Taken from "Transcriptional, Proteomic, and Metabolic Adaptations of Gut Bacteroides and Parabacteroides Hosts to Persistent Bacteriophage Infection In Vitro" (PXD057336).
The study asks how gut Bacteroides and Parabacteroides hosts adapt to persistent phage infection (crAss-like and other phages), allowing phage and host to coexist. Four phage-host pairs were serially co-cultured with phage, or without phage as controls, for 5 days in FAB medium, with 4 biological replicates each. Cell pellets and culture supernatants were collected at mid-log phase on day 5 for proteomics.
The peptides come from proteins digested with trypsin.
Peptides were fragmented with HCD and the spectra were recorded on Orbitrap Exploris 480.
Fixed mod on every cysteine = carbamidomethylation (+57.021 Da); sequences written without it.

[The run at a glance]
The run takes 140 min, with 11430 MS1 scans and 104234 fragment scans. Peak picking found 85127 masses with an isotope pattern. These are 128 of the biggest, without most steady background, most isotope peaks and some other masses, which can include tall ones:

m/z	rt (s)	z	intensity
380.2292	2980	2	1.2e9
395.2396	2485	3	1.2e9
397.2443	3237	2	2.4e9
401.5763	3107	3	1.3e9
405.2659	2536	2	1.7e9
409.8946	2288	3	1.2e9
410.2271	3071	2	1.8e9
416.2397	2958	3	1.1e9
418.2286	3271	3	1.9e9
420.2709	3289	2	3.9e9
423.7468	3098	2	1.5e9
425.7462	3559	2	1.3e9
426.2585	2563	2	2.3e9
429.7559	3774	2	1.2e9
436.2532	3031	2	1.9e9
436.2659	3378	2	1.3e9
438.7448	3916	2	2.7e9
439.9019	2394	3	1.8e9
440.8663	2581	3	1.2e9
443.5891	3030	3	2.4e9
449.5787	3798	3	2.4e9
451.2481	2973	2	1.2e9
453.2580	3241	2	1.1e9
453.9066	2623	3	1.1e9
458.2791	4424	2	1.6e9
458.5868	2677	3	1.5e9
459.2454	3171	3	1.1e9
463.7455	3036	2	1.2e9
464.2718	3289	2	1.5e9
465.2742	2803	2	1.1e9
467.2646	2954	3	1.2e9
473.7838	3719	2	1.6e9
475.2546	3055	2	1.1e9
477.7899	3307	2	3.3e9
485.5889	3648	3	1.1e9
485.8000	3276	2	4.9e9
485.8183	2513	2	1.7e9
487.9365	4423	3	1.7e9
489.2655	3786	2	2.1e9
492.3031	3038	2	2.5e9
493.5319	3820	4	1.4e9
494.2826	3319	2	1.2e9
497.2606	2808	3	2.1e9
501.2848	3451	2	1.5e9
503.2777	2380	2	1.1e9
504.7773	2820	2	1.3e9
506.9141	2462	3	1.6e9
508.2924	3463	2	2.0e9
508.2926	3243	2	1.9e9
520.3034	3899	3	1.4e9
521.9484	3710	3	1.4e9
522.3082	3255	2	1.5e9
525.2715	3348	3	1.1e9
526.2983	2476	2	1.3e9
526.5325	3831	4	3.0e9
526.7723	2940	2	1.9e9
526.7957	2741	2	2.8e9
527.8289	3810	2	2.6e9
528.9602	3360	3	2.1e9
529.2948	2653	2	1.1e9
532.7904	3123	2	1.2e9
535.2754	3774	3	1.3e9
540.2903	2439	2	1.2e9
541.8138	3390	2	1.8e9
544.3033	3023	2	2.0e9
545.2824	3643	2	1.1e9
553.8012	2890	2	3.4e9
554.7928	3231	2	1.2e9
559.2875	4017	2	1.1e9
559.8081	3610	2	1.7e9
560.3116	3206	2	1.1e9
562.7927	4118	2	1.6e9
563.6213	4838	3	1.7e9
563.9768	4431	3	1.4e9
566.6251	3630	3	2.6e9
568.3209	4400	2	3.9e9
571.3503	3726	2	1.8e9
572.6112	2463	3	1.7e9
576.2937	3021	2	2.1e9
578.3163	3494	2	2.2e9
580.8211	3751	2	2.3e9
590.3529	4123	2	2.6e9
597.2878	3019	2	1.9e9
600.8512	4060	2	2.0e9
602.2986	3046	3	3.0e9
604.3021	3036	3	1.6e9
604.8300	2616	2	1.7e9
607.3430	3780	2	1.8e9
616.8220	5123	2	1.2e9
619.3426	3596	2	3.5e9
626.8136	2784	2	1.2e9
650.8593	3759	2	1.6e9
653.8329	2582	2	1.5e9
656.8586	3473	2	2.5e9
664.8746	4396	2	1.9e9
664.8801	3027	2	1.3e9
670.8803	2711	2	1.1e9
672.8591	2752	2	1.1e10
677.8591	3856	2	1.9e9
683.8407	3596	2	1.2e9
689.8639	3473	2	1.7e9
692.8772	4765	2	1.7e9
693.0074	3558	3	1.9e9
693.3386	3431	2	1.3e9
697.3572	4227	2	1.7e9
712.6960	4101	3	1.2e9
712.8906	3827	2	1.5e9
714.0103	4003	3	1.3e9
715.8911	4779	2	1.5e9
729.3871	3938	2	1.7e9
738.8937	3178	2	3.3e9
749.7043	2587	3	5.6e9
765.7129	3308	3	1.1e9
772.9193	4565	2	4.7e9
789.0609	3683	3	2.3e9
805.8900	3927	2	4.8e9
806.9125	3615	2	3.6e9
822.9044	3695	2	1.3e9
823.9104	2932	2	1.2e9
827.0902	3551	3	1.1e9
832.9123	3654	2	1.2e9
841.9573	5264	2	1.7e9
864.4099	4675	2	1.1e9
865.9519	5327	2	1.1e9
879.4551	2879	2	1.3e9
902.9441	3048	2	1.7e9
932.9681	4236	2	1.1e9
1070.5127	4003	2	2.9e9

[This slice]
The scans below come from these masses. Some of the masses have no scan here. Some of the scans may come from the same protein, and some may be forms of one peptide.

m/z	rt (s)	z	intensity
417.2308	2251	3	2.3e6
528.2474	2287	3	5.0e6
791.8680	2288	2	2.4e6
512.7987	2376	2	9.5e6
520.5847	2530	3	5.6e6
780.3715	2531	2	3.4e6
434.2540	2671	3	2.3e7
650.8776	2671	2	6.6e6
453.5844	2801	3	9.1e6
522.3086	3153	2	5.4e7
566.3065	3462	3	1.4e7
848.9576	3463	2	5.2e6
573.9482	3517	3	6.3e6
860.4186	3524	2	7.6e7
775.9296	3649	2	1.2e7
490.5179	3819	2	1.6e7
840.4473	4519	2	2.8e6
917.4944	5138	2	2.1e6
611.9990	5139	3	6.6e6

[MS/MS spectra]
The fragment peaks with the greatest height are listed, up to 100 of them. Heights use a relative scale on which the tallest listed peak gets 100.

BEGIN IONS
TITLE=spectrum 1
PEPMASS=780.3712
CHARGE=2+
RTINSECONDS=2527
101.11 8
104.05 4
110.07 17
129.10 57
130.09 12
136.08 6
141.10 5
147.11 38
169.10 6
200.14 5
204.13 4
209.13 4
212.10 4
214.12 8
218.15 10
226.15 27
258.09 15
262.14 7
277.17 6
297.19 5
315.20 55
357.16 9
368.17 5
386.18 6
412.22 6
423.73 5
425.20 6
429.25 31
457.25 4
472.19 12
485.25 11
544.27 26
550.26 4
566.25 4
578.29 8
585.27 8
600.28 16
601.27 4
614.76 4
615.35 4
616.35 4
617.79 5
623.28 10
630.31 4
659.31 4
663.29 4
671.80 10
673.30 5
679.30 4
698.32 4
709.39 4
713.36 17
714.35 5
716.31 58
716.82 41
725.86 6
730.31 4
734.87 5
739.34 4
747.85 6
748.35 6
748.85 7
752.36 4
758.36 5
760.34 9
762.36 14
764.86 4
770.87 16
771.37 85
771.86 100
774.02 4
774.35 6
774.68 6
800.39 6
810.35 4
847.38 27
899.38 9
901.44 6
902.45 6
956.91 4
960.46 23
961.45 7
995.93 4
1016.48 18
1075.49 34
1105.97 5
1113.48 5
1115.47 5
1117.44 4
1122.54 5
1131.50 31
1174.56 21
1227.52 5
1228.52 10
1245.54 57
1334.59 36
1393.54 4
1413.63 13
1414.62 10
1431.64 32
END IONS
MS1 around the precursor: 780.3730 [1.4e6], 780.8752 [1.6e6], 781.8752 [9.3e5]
Rank 1: KPCVDISTDDNPAK [99%]
From: site-specific DNA-methyltransferase (adenine-specific) (DWX27_01965, A0A412PJZ8, Bacteroides intestinalis)
Fragment assignments: 771.86 parent-NH3++, 771.37 parent-H2O++, 716.31 y13++, 1245.54 b11, 129.10 y1-H2O, 315.20 y3, 147.11 y1, 1334.59 y12, 1075.49 y10, 1431.64 y13, 1131.50 b10, 429.25 y4, 226.15 b2, 847.38 y8, 544.27 y5, 960.46 y9, 1174.56 y11, 1016.48 b9, 713.36 b6, 600.28 b5, 258.09 internal PC, 1413.63 b13, 130.09 y1-NH3, 472.19 internal PCVD, 485.25 b4, 1414.62 y13-NH3, 623.28 b11++, 671.80 b12++, 1228.52 b11-NH3, 218.15 y2, 357.16 internal PCV, 760.34 y7, 101.11 a1, 585.27 internal PCVDI, 800.39 b7, 169.10 internal PA, 386.18 b3, 412.22 y4-NH3, 901.44 b8, 200.14 y2-H2O, 141.10 internal PA-CO, 1227.52 b11-H2O, 368.17 b3-H2O, 1113.48 b10-H2O, 297.19 y3-H2O, 698.32 b13-H2O++, 457.25 a4, 663.29 b12-NH3++, 566.25 b10++, 209.13 b2-NH3, 614.76 b11-NH3++, 659.31 y6, 212.10 internal NP

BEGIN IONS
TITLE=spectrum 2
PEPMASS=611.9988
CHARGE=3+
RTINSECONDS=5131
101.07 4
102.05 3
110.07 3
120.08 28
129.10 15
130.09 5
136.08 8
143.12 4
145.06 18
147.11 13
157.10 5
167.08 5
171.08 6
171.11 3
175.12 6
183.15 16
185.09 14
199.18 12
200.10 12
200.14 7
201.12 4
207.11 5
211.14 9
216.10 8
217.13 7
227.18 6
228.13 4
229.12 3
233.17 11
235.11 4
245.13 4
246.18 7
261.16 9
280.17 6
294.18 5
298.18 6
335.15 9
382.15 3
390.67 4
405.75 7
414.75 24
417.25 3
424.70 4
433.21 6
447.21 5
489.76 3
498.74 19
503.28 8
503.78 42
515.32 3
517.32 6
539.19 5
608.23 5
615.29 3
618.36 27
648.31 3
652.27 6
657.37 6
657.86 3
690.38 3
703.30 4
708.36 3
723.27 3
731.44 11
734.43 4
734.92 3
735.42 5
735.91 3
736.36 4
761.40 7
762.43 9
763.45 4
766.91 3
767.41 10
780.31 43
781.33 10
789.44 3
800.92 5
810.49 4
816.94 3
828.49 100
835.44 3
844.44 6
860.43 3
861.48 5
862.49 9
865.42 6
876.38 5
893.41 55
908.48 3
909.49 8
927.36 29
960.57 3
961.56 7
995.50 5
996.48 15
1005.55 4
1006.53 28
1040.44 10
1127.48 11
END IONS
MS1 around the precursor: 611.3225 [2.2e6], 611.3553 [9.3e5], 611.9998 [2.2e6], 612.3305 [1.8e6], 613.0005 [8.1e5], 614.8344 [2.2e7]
Rank 1: DNDGHLQLIPLTTIQR [99%]
From: site-specific DNA-methyltransferase (adenine-specific) (DWX27_01965, A0A412PJZ8, Bacteroides intestinalis)
Fragment assignments: 828.49 y7, 893.41 b8, 618.36 y5, 414.75 y7++, 731.44 y6, 405.75 y7-H2O++, 517.32 y4, 652.27 b6, 865.42 a8, 175.12 y1, 876.38 b8-NH3, 447.21 b8++, 539.19 b5, 390.67 b7++, 101.07 Imm-Q, 810.49 y7-H2O, 382.15 b7-NH3++, 110.07 Imm-H

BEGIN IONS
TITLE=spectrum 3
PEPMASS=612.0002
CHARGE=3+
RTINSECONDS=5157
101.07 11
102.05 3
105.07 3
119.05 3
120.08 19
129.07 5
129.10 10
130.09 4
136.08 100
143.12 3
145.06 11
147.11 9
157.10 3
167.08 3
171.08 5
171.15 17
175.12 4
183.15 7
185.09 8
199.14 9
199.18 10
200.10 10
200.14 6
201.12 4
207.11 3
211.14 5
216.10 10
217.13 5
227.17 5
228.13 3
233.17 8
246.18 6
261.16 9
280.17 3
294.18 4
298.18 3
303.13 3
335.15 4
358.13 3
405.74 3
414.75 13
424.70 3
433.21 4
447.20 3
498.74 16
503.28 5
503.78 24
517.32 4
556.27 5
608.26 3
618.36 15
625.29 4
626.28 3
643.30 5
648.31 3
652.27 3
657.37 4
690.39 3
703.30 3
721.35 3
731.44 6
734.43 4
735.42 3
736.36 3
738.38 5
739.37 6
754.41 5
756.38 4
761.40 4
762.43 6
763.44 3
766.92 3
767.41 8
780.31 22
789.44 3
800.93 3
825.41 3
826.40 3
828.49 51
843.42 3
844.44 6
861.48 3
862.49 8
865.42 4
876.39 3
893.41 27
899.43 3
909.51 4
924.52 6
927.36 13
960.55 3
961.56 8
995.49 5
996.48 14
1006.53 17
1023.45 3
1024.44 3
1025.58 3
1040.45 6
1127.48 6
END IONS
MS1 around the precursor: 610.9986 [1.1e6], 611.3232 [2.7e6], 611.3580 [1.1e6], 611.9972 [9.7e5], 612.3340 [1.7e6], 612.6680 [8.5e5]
Same precursor as scan 2 and at about the same time. Recurring here: scan 2's b8, b8++, y1, y4, y5, y6, y7 and y7++.
Rank 1: DNDGHLQLIPLTTIQR [99%]
From: site-specific DNA-methyltransferase (adenine-specific) (DWX27_01965, A0A412PJZ8, Bacteroides intestinalis)
Fragment assignments: 828.49 y7, 893.41 b8, 780.31 b7, 618.36 y5, 414.75 y7++, 101.07 Imm-Q, 731.44 y6, 865.42 a8, 517.32 y4, 175.12 y1, 405.74 y7-H2O++, 652.27 b6, 447.20 b8++, 876.39 b8-NH3

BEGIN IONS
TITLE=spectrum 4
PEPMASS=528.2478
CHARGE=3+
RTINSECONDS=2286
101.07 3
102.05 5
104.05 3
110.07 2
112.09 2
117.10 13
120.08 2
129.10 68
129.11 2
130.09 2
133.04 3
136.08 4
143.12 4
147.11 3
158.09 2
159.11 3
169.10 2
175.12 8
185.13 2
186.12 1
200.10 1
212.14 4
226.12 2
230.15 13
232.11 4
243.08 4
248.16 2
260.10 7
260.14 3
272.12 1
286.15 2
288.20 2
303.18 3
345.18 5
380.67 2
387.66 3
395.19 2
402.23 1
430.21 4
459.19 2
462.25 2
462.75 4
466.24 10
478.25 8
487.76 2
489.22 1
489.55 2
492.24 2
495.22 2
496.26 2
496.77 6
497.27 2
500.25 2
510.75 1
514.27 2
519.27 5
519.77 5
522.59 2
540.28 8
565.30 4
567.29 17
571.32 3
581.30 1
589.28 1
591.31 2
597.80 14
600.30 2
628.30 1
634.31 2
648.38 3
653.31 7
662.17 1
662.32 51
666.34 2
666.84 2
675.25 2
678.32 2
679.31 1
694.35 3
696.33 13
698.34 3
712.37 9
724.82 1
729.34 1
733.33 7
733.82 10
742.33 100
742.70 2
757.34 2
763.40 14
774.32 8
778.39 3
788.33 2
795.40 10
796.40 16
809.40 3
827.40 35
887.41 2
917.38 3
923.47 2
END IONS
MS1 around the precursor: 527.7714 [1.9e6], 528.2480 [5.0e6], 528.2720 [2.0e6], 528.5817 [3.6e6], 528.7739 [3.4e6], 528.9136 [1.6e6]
Rank 1: VCEDRNIETYQR [99%]
From: site-specific DNA-methyltransferase (adenine-specific) (DWX27_01965, A0A412PJZ8, Bacteroides intestinalis)
Fragment assignments: 742.33 y11++, 662.32 y10++, 567.29 y4, 597.80 y9++, 696.33 y5, 733.82 y11-NH3++, 466.24 y3, 175.12 y1, 774.32 b6, 540.28 y8++, 260.10 b2, 653.31 y10-H2O++, 733.33 y11-H2O++, 102.05 Imm-E, 136.08 Imm-Y, 232.11 a2, 387.66 b6++, 133.04 Imm-C(cam), 101.07 Imm-Q, 303.18 y2, 678.32 y5-H2O, 887.41 b7, 112.09 Imm-R-NH3, 129.11 Imm-R, 158.09 y1-NH3, 286.15 y2-NH3, 495.22 y11+++, 589.28 y9-NH3++, 679.31 y5-NH3
Further peaks fit a co-eluting peptide: TKDFVAM(ox)TK, charge 2, m/z 528.77; its peaks: 147.11 y1, 230.15 b2, 248.16 y2, 345.18 b3, 395.19 y3, 492.24 b4, 565.30 y5, 591.31 b5, 712.37 y6, 827.40 y7

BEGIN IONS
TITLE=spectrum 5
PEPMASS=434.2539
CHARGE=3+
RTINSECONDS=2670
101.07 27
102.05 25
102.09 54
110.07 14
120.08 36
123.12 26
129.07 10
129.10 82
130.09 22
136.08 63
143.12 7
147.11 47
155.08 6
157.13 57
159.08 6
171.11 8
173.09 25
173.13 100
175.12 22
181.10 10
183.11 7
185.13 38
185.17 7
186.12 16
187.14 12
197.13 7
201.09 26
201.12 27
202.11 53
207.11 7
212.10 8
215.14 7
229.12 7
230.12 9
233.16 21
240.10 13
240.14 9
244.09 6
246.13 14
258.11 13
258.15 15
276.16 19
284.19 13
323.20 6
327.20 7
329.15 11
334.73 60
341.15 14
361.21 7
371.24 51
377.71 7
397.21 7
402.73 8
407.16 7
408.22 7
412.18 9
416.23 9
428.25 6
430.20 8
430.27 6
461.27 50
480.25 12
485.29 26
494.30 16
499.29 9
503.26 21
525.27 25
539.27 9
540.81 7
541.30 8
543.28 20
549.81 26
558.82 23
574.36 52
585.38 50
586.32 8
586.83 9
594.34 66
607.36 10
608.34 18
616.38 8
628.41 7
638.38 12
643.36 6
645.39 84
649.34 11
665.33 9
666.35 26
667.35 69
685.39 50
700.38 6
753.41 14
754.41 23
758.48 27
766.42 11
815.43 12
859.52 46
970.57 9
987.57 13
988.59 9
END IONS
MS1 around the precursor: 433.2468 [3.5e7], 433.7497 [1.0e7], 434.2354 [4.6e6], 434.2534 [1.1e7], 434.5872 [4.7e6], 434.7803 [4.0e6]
Rank 1: IAEQTLALGKEK [99%]
From: TolC family protein (DWZ32_07910, A0AB37MF12, Bacteroides intestinalis)
Fragment assignments: 645.39 y6, 129.10 y1-H2O, 594.34 y11++, 157.13 a2, 574.36 y5, 461.27 y4, 147.11 y1, 859.52 y8, 185.13 b2, 101.07 Imm-Q, 758.48 y7, 549.81 y10-H2O++, 485.29 y9-H2O++, 525.27 b5-H2O, 102.05 Imm-E, 558.82 y10++, 130.09 y1-NH3, 543.28 b5, 276.16 y2, 494.30 y9++, 258.15 y2-H2O, 329.15 internal AEQ, 970.57 y9-NH3, 430.20 internal AEQT, 323.20 y6++, 428.25 parent-H2O+++, 430.27 y8++

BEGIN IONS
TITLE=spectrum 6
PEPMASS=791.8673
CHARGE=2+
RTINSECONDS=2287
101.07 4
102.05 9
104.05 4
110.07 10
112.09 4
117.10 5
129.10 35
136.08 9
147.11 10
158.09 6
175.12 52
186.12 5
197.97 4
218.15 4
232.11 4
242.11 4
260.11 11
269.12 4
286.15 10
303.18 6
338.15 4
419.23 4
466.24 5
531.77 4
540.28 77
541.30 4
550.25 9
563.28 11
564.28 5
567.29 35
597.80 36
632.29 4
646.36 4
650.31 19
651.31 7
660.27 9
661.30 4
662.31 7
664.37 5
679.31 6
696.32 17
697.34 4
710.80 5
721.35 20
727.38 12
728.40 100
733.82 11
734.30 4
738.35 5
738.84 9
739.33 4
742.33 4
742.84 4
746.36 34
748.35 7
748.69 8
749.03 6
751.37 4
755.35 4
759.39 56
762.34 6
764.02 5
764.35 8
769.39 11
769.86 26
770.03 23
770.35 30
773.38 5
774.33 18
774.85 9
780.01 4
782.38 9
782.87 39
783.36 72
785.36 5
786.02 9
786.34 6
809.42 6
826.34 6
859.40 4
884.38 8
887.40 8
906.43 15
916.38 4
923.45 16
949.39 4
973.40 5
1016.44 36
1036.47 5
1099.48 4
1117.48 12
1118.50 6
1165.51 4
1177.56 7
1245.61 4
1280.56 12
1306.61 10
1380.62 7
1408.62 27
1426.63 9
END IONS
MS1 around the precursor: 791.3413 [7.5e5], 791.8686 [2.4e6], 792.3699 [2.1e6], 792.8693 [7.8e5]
Same neutral mass as scan 4, in a different charge state and at about the same time. Recurring here: scan 4's y2, y3, y4, y5, y8++, y9++, y10++ and y11++.
Rank 1: VCEDRNIETYQR [99%]
From: site-specific DNA-methyltransferase (adenine-specific) (DWX27_01965, A0A412PJZ8, Bacteroides intestinalis)
Fragment assignments: 540.28 y8++, 783.36 parent-NH3++, 175.12 y1, 1016.44 b8, 597.80 y9++, 567.29 y4, 1408.62 b11, 696.32 y5, 923.45 y7, 906.43 y7-NH3, 1117.48 b9, 1280.56 b10, 733.82 y11-NH3++, 260.11 b2, 286.15 y2-NH3, 1306.61 y10-NH3, 660.27 b5, 136.08 Imm-Y, 550.25 b9-H2O++, 102.05 Imm-E, 887.40 b7, 1177.56 y9-NH3, 662.31 y10++, 1380.62 a11, 679.31 y5-NH3, 809.42 y6, 303.18 y2, 158.09 y1-NH3, 466.24 y3, 859.40 a7, 112.09 Imm-R-NH3, 742.33 y11++, 101.07 Imm-Q, 1099.48 b9-H2O, 232.11 a2, 531.77 y8-NH3++

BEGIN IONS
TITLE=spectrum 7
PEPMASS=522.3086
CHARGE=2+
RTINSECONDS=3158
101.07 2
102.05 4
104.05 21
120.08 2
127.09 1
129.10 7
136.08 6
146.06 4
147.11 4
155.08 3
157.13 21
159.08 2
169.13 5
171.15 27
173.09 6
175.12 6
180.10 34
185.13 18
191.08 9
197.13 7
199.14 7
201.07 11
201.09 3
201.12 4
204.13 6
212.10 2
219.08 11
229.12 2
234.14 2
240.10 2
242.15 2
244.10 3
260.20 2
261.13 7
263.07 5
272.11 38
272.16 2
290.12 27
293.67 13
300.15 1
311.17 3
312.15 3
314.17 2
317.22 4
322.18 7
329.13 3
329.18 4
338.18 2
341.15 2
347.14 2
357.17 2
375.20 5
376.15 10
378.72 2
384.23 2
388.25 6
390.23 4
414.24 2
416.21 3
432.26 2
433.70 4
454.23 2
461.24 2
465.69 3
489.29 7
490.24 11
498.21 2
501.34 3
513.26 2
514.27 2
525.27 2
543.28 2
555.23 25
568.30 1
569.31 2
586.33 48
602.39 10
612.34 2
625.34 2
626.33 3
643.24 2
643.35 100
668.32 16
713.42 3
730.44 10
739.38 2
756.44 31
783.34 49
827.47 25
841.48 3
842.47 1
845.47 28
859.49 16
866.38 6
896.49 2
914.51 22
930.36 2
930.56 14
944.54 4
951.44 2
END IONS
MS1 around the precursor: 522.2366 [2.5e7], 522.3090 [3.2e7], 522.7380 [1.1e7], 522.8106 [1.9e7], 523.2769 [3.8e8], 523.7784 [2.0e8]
Relative to scan 5, the neutral mass is about 257.14 Da lighter. Shared peaks include scan 5's b2, b5 and y1. Shifted by that mass: scan 5's y4 to 204.13 (y2 here), y5 to 317.22 (y3 here), y6 to 388.25 (y4 here), y7 to 501.34 (y5 here), y8 to 602.39 (y6 here).
Rank 1: IAEQTLALGK [90%]
From: TolC family protein (DWZ32_07910, A0AB37MF12, Bacteroides intestinalis)
Fragment assignments: 157.13 a2, 185.13 b2, 859.49 y8, 602.39 y6, 730.44 y7, 129.10 y1-H2O, 204.13 y2, 388.25 y4, 317.22 y3, 147.11 y1, 102.05 Imm-E, 501.34 y5, 713.42 y7-NH3, 841.48 y8-H2O, 314.17 b3, 525.27 b5-H2O, 543.28 b5, 101.07 Imm-Q
Further peaks fit a co-eluting peptide: MSALGPGGLSR, charge 2, m/z 523.27; its peaks: 175.12 y1, 219.08 b2, 290.12 b3, 432.26 y4, 586.33 y6, 643.35 y7, 756.44 y8, 827.47 y9, 914.51 y10

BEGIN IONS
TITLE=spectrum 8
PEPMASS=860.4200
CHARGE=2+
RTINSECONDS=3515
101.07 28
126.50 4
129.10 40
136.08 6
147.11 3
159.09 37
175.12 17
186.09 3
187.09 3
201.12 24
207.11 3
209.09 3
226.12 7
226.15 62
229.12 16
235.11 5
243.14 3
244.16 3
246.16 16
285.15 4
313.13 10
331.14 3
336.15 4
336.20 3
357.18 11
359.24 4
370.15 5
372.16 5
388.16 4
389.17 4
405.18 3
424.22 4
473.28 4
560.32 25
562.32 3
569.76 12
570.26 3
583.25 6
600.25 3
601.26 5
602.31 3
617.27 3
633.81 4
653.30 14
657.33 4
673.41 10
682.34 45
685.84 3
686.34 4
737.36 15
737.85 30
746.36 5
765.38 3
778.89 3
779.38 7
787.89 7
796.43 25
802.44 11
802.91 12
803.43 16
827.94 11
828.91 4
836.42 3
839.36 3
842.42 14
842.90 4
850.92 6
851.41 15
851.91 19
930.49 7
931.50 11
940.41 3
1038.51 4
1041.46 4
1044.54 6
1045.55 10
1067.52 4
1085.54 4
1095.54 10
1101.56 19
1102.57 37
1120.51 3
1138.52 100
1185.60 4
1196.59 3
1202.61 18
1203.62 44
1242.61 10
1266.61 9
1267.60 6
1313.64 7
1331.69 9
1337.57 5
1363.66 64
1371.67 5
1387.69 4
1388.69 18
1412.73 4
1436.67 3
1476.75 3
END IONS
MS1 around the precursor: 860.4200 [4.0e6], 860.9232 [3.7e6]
Rank 1: DIQPKPTTADEWYR [99%]
From: site-specific DNA-methyltransferase (adenine-specific) (DWX27_01965, A0A412PJZ8, Bacteroides intestinalis)
Fragment assignments: 1138.52 y9, 1363.66 y11, 226.15 internal PK, 682.34 y11++, 159.09 Imm-W, 737.85 y12-NH3++, 101.07 Imm-Q, 201.12 a2, 851.91 parent-NH3++, 175.12 y1, 229.12 b2, 851.41 parent-H2O++, 737.36 y12-H2O++, 653.30 y4, 569.76 y9++, 802.91 y13++, 357.18 b3, 1266.61 y10, 226.12 internal QP, 136.08 Imm-Y, 746.36 y12++, 633.81 y10++, 1041.46 y8, 940.41 y7, 1196.59 b11, 1120.51 y9-H2O, 839.36 y6
Further peaks fit a co-eluting peptide: GSWGQTGNQEISNIAR, charge 2, m/z 859.42; its peaks: 246.16 y2, 331.14 b3, 359.24 y3, 388.16 b4, 473.28 y4, 560.32 y5, 802.44 y7, 930.49 y8, 1044.54 y9, 1101.56 y10, 1202.61 y11, 1387.69 y13

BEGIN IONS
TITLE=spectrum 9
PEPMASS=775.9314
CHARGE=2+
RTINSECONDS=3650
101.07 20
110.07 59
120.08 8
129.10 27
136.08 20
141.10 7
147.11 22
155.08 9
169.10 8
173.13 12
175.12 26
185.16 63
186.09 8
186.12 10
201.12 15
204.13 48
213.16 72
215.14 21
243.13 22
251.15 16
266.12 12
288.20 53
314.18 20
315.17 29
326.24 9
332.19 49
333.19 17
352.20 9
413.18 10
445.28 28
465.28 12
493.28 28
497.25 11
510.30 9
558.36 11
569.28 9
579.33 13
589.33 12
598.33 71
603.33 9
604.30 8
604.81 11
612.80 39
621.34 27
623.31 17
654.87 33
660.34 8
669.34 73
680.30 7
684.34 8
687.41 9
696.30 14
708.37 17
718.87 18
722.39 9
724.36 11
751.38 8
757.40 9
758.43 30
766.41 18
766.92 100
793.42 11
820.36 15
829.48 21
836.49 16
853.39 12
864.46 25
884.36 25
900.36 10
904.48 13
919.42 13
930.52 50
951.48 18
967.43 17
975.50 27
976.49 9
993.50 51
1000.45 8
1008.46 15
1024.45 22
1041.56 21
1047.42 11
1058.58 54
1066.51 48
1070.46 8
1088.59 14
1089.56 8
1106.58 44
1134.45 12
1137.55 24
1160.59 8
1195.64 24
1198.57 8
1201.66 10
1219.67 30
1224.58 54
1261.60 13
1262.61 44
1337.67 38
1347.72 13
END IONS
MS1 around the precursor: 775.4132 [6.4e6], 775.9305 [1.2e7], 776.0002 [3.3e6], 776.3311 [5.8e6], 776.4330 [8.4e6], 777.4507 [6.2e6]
Rank 1: EILHQTAAEIIQGK [99%]
From: site-specific DNA-methyltransferase (adenine-specific) (DWX27_01965, A0A412PJZ8, Bacteroides intestinalis)
Fragment assignments: 766.92 parent-H2O++, 598.33 y11++, 110.07 Imm-H, 1058.58 y10, 993.50 b9, 930.52 y9, 332.19 y3, 204.13 y2, 1106.58 b10, 654.87 y12++, 1219.67 b11, 315.17 y3-NH3, 445.28 y4, 493.28 b4, 129.10 y1-H2O, 621.34 b5, 864.46 b8, 1195.64 y11, 243.13 b2, 147.11 y1, 1041.56 y10-NH3, 829.48 y8, 215.14 a2, 101.07 Imm-Q, 314.18 y3-H2O, 251.15 internal LH, 1347.72 b12, 266.12 internal HQ, 465.28 a4, 558.36 y5, 497.25 b9++, 793.42 b7, 186.12 y2-H2O, 1201.66 b11-H2O, 722.39 b6, 603.33 b5-H2O, 687.41 y6, 186.09 internal QG, 1089.56 b10-NH3
Further peaks fit a co-eluting peptide: LVLSADDKEFVGTR, charge 2, m/z 775.41; its peaks: 175.12 y1, 213.16 b2, 326.24 b3, 333.19 y3, 708.37 y6, 951.48 y8, 1137.55 y10, 1224.58 y11, 1337.67 y12

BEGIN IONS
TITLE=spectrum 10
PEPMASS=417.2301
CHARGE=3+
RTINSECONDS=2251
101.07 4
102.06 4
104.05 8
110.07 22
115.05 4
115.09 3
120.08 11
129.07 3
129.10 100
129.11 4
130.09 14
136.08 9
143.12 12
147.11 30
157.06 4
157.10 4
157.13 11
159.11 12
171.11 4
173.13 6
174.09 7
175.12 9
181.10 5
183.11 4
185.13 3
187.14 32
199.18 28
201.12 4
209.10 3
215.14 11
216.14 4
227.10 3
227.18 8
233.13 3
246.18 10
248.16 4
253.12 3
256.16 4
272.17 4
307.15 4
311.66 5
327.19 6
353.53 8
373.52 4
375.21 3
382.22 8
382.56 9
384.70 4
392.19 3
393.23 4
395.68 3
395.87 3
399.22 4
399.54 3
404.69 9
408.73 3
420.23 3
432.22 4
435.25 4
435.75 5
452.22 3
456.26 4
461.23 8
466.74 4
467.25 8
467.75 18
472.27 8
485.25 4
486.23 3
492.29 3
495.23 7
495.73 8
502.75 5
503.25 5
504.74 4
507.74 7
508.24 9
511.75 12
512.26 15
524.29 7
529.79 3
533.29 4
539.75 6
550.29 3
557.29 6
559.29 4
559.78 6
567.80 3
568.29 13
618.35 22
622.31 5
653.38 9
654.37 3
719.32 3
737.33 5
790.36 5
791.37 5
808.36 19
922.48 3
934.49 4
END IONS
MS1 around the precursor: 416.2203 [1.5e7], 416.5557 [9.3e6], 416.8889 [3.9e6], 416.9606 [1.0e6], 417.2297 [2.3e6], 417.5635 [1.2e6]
Rank 1: LLTIADHNSHK as its M+1 isotope [99%]
From: site-specific DNA-methyltransferase (adenine-specific) (DWX27_01965, A0A412PJZ8, Bacteroides intestinalis)
Fragment assignments: 129.10 y1-H2O, 147.11 y1, 199.18 a2, 110.07 Imm-H, 808.36 y7, 512.26 y9++ isotope, 130.09 y1-NH3, 568.29 y10++, 511.75 y9++, 404.69 y7++, 227.18 b2, 461.23 y8++, 559.78 y10-NH3++, 622.31 y5, 737.33 y6, 311.66 y5++, 791.37 y7-H2O isotope, 790.36 y7-H2O, 503.25 y9-NH3++, 502.75 y9-H2O++, 559.29 y10-H2O++, 485.25 y4, 452.22 y8-H2O++, 719.32 y6-H2O, 395.68 y7-H2O++

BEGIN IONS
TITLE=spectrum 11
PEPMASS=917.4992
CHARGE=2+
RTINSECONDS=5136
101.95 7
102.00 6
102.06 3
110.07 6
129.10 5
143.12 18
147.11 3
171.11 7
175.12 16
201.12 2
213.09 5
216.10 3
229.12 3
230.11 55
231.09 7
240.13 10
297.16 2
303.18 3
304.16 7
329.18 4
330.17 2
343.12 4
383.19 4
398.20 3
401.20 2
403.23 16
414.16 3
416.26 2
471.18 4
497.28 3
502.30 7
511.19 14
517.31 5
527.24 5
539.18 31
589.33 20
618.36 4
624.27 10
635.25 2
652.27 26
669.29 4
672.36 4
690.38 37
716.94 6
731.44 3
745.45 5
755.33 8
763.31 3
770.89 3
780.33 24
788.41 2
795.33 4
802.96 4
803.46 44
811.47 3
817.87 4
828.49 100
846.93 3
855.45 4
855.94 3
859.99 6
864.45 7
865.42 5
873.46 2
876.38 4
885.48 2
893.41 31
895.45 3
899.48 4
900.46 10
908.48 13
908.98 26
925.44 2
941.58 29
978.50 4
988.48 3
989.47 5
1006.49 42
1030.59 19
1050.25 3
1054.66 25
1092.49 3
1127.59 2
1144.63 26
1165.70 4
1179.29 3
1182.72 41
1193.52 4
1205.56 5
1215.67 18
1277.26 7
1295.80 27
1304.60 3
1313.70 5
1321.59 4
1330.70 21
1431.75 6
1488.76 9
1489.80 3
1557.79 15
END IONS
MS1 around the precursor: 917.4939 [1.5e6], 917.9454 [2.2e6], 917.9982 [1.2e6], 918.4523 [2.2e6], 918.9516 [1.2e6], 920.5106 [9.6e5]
The same neutral mass as scan 3, in a different charge state and at about the same time. The peaks in common include that scan's b6, b7, b8, y1, y4, y5, y6 and y7.
Rank 1: DNDGHLQLIPLTTIQR [99%]
From: site-specific DNA-methyltransferase (adenine-specific) (DWX27_01965, A0A412PJZ8, Bacteroides intestinalis)
Fragment assignments: 828.49 y7, 1006.49 b9, 1182.72 y10, 893.41 b8, 539.18 b5, 941.58 y8, 1295.80 y11, 652.27 b6, 908.98 parent-NH3++, 1054.66 y9, 780.33 b7, 175.12 y1, 511.19 a5, 624.27 a6, 716.94 y12++, 110.07 Imm-H, 859.99 y15++, 745.45 y13++, 865.42 a8, 517.31 y4, 989.47 b9-NH3, 618.36 y5, 978.50 a9, 876.38 b8-NH3, 802.96 y14++, 1165.70 y10-NH3, 988.48 b9-H2O, 811.47 y7-NH3, 731.44 y6, 303.18 y2, 635.25 b6-NH3, 416.26 y3

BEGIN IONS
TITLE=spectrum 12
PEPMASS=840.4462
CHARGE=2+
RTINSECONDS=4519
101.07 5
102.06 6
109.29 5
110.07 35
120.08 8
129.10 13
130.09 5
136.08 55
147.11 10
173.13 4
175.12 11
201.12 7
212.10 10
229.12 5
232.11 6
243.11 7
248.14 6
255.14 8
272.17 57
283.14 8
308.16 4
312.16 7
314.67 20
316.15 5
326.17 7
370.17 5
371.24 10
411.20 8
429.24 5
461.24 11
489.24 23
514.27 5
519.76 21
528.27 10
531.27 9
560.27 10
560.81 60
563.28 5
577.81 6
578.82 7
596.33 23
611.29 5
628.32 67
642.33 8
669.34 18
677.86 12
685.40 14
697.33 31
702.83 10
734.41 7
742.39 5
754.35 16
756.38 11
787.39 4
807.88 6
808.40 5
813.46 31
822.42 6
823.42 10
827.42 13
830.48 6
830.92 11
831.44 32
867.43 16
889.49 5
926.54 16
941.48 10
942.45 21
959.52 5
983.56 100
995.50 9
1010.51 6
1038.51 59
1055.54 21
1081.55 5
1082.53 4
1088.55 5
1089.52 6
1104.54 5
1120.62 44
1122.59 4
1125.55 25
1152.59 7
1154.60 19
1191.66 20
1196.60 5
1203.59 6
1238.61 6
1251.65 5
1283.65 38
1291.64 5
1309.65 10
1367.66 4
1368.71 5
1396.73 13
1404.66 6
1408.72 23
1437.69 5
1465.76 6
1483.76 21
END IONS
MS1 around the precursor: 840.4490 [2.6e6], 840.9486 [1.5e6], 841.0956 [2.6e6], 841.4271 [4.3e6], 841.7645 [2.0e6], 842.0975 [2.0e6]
Rank 1: (pyro)-QTLYAHGIQSNLVPR [99%]
From: TolC family protein (DWZ32_07910, A0AB37MF12, Bacteroides intestinalis)
Fragment assignments: 983.56 y9, 560.81 y10++, 272.17 y2, 136.08 Imm-Y, 1120.62 y10, 110.07 Imm-H, 831.44 parent-H2O++, 813.46 y7, 697.33 b6, 1408.72 b13, 596.33 y11++, 489.24 b4, 1191.66 y11, 669.34 a6, 926.54 y8, 754.35 b7, 867.43 b8, 685.40 y6, 677.86 y12++, 175.12 y1, 461.24 a4, 371.24 y3, 1309.65 b12, 560.27 b5, 995.50 b9, 255.14 y2-NH3, 734.41 y13++, 326.17 b3, 1291.64 b12-H2O, 101.07 Imm-Q, 1082.53 b10, 308.16 b3-H2O
Further peaks fit a co-eluting peptide: LAEEREVDLVEISPNAQPPVCR, charge 3, m/z 841.09; its peaks: 531.27 y4, 628.32 y5, 756.38 y6, 827.42 y7, 942.45 b8, 1038.51 y9, 1055.54 b9, 1125.55 y10, 1154.60 b10, 1283.65 b11, 1396.73 b12, 1483.76 b13

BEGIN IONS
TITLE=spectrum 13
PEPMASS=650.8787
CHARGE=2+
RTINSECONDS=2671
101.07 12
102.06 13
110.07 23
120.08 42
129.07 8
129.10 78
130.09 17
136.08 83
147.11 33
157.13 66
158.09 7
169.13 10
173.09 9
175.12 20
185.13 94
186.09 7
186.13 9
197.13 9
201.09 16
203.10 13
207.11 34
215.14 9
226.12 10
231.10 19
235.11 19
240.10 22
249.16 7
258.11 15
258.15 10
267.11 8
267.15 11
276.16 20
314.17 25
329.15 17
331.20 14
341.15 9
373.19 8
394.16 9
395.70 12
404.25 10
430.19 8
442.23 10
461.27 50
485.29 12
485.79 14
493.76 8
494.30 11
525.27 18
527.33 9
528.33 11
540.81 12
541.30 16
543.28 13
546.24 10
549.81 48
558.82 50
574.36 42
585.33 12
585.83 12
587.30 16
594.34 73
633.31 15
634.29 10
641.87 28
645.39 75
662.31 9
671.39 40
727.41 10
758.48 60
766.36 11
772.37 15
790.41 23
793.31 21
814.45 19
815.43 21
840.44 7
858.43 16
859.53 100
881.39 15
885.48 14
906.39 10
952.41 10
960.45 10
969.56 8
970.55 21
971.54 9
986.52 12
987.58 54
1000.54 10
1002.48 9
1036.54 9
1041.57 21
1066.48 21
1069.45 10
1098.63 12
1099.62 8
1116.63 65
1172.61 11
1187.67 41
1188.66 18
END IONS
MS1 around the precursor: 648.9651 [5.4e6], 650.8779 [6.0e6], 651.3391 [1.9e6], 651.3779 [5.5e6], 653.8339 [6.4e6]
The same neutral mass as scan 5, at another charge and at about the same time. Recurring here: scan 5's y4, y5, y6, y7, y8, y9++, y10++ and y11++.
Rank 1: IAEQTLALGKEK [99%]
From: TolC family protein (DWZ32_07910, A0AB37MF12, Bacteroides intestinalis)
Fragment assignments: 859.53 y8, 185.13 b2, 129.10 y1-H2O, 645.39 y6, 594.34 y11++, 157.13 a2, 1116.63 y10, 758.48 y7, 987.58 y9, 558.82 y10++, 461.27 y4, 549.81 y10-H2O++, 574.36 y5, 1187.67 y11, 147.11 y1, 641.87 parent-H2O++, 314.17 b3, 240.10 internal EQ-H2O, 970.55 y9-NH3, 276.16 y2, 525.27 b5-H2O, 130.09 y1-NH3, 329.15 internal AEQ, 201.09 internal AE, 258.11 internal EQ, 485.79 y9-NH3++, 102.06 Imm-E, 543.28 b5, 585.83 y11-NH3++, 585.33 y11-H2O++, 101.07 Imm-Q, 485.29 y9-H2O++, 1098.63 y10-H2O, 494.30 y9++, 442.23 b4, 258.15 y2-H2O, 404.25 y3, 197.13 internal TL-H2O, 173.09 internal AE-CO, 215.14 internal TL, 430.19 internal AEQT
Further peaks fit a co-eluting peptide: KMGVAPTISGPSR, charge 2, m/z 650.85; its peaks: 175.12 y1, 814.45 y8, 885.48 y9, 1041.57 y11, 1172.61 y12

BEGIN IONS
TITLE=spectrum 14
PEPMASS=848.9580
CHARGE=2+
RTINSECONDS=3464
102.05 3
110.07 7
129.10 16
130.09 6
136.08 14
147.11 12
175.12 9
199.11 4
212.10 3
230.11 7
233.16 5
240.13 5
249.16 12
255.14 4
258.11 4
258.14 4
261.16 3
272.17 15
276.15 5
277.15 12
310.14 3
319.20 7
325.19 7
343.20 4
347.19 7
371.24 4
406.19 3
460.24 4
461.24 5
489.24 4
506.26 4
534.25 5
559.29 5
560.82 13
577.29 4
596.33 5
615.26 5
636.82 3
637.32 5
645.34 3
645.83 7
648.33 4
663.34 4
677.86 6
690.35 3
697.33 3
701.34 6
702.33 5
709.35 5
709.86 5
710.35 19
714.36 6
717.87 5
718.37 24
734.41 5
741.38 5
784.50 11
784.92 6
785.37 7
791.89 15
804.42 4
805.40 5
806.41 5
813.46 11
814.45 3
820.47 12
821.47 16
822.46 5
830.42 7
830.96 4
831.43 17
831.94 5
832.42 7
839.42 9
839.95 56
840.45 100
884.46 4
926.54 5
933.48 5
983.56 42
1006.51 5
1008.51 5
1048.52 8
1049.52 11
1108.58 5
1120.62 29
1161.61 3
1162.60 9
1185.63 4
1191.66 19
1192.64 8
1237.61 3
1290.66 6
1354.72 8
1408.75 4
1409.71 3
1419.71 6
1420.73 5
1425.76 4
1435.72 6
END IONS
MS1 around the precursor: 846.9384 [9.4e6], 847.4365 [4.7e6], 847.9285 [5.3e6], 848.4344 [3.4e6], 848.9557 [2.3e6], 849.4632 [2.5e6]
Compared with scan 12, this peptide measures about 17.02 Da heavier. The peaks in common include scan 12's y7, y8, y9, y10, y10++, y11, y12++ and y13++. Moved by the same mass: scan 12's b3 to 343.20, b4 to 506.26, b6 to 714.36, b8 to 884.46, b13 to 1425.76.
Rank 1: QTLYAHGIQSNLVPR [99%]
From: TolC family protein (DWZ32_07910, A0AB37MF12, Bacteroides intestinalis)
Fragment assignments: 840.45 parent-NH3++, 839.95 parent-H2O++, 983.56 y9, 1120.62 y10, 1191.66 y11, 272.17 y2, 136.08 Imm-Y, 560.82 y10++, 813.46 y7, 175.12 y1, 1354.72 y12, 325.19 b3-H2O, 230.11 b2, 110.07 Imm-H, 677.86 y12++, 714.36 b6, 926.54 y8, 734.41 y13++, 559.29 b5-H2O, 255.14 y2-NH3, 343.20 b3, 506.26 b4, 884.46 b8, 371.24 y3, 489.24 b4-NH3, 1425.76 b13, 697.33 b6-NH3, 212.10 b2-H2O
Further peaks fit a co-eluting peptide: IYEQIDKDLTEAEK, charge 2, m/z 847.93; its peaks: 147.11 y1, 276.15 y2, 277.15 b2, 347.19 y3, 406.19 b3, 534.25 b4, 805.40 y7, 933.48 y8, 1048.52 y9, 1419.71 b12

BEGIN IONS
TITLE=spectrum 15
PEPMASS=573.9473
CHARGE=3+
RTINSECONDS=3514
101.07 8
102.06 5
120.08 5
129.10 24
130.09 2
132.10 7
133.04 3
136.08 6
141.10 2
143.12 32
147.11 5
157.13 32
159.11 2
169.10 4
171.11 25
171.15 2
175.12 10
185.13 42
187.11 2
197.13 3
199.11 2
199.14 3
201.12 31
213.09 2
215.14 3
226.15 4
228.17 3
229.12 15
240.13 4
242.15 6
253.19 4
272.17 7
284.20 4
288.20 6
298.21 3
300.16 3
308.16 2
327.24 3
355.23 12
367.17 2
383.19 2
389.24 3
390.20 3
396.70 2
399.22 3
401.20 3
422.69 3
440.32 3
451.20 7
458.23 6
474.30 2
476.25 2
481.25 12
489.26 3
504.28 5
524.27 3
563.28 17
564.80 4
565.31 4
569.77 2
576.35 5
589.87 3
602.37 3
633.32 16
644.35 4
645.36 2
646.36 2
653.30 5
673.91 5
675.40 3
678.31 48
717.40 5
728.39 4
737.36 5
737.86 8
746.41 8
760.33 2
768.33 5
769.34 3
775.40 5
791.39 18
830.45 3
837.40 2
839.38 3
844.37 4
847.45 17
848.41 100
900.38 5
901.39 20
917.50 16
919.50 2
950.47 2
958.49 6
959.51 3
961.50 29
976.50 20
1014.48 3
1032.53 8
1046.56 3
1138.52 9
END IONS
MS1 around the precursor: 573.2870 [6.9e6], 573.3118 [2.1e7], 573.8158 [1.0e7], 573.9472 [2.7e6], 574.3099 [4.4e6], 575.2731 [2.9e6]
The same neutral mass as scan 8, at another charge and at about the same time. Recurring here: that scan's b2, y1, y4, y6, y9 and y9++.
Rank 1: DIQPKPTTADEWYR [90%]
From: site-specific DNA-methyltransferase (adenine-specific) (DWX27_01965, A0A412PJZ8, Bacteroides intestinalis)
Fragment assignments: 201.12 a2, 229.12 b2, 175.12 y1, 1138.52 y9, 737.86 y12-NH3++, 101.07 Imm-Q, 136.08 Imm-Y, 102.06 Imm-E, 737.36 y12-H2O++, 653.30 y4, 768.33 y5, 565.31 b5-NH3, 839.38 y6, 524.27 y3, 569.77 y9++
Further peaks fit a co-eluting peptide: LAIGIDSETAR, charge 2, m/z 573.31; its peaks: 185.13 b2, 298.21 b3, 355.23 b4, 476.25 y4, 563.28 y5, 678.31 y6, 791.39 y7, 848.41 y8, 961.50 y9, 1032.53 y10

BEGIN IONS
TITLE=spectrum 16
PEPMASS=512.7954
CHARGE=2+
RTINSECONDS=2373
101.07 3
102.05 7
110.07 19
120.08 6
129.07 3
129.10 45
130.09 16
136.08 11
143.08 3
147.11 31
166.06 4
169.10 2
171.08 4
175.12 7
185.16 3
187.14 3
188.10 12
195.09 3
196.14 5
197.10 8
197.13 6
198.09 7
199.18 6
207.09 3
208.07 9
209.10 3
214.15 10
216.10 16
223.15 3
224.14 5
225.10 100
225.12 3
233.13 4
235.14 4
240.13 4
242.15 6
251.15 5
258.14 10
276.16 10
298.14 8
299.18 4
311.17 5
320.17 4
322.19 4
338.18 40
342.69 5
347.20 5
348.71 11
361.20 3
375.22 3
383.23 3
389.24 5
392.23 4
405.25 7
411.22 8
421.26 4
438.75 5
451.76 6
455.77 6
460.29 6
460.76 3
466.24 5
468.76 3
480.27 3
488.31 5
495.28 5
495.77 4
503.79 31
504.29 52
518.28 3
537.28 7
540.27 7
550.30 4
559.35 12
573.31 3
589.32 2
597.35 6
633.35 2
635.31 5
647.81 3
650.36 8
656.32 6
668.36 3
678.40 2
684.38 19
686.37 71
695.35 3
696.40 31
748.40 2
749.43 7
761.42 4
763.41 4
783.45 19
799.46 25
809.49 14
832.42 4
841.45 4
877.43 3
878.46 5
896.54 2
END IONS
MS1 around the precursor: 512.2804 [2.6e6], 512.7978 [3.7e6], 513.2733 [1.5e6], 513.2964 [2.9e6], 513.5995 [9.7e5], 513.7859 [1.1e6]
Rank 1: NTIHALVEK [99%]
From: site-specific DNA-methyltransferase (adenine-specific) (DWX27_01965, A0A412PJZ8, Bacteroides intestinalis)
Fragment assignments: 129.10 y1-H2O, 696.40 y6, 503.79 parent-H2O++, 147.11 y1, 110.07 Imm-H, 216.10 b2, 130.09 y1-NH3, 809.49 y7, 559.35 y5, 188.10 a2, 348.71 y6++, 258.14 y2-H2O, 276.16 y2, 650.36 b6, 405.25 y7++, 102.05 Imm-E, 198.09 b2-H2O, 749.43 b7, 537.28 b5, 455.77 y8++, 488.31 y4, 466.24 b4, 311.17 b3-H2O, 322.19 internal IHA, 375.22 y3, 678.40 y6-H2O
Further peaks fit a co-eluting peptide: SHIPAELEK, charge 2, m/z 512.28; its peaks: 225.10 b2, 338.18 b3, 389.24 y3, 518.28 y4, 589.32 y5, 686.37 y6, 748.40 b7, 799.46 y7

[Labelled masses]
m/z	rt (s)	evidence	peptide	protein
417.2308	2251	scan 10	LLTIADHNSHK as its M+1 isotope	site-specific DNA-methyltransferase (adenine-specific) (A0A412PJZ8)
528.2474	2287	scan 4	VCEDRNIETYQR	site-specific DNA-methyltransferase (adenine-specific) (A0A412PJZ8)
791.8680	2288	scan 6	VCEDRNIETYQR	site-specific DNA-methyltransferase (adenine-specific) (A0A412PJZ8)
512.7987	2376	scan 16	NTIHALVEK	site-specific DNA-methyltransferase (adenine-specific) (A0A412PJZ8)
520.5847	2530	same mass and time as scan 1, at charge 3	KPCVDISTDDNPAK	site-specific DNA-methyltransferase (adenine-specific) (A0A412PJZ8)
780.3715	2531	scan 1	KPCVDISTDDNPAK	site-specific DNA-methyltransferase (adenine-specific) (A0A412PJZ8)
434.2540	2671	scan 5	IAEQTLALGKEK	TolC family protein (A0AB37MF12)
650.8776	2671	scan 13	IAEQTLALGKEK	TolC family protein (A0AB37MF12)
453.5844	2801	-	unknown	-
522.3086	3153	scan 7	IAEQTLALGK	TolC family protein (A0AB37MF12)
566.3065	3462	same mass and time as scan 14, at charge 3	QTLYAHGIQSNLVPR	TolC family protein (A0AB37MF12)
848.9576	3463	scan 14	QTLYAHGIQSNLVPR	TolC family protein (A0AB37MF12)
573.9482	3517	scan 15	DIQPKPTTADEWYR	site-specific DNA-methyltransferase (adenine-specific) (A0A412PJZ8)
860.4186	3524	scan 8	DIQPKPTTADEWYR	site-specific DNA-methyltransferase (adenine-specific) (A0A412PJZ8)
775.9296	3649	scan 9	EILHQTAAEIIQGK	site-specific DNA-methyltransferase (adenine-specific) (A0A412PJZ8)
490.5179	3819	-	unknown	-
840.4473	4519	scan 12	(pyro)-QTLYAHGIQSNLVPR	TolC family protein (A0AB37MF12)
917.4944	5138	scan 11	DNDGHLQLIPLTTIQR	site-specific DNA-methyltransferase (adenine-specific) (A0A412PJZ8)
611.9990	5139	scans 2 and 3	DNDGHLQLIPLTTIQR	site-specific DNA-methyltransferase (adenine-specific) (A0A412PJZ8)

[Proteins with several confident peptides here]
- Scans 1, 2, 3, 4, 6, 8, 9, 10, 11, 15 and 16: 7 peptides of site-specific DNA-methyltransferase (adenine-specific) (DWX27_01965, A0A412PJZ8, Bacteroides intestinalis). These scans cover residues 8-16, 98-111, 245-267, 367-380, 776-791 and 813-826 of its 1006 residues.
- Scans 5, 7, 12, 13 and 14: 3 peptides of TolC family protein (DWZ32_07910, A0AB37MF12, Bacteroides intestinalis). These scans cover residues 317-331 and 357-368 of its 465 residues.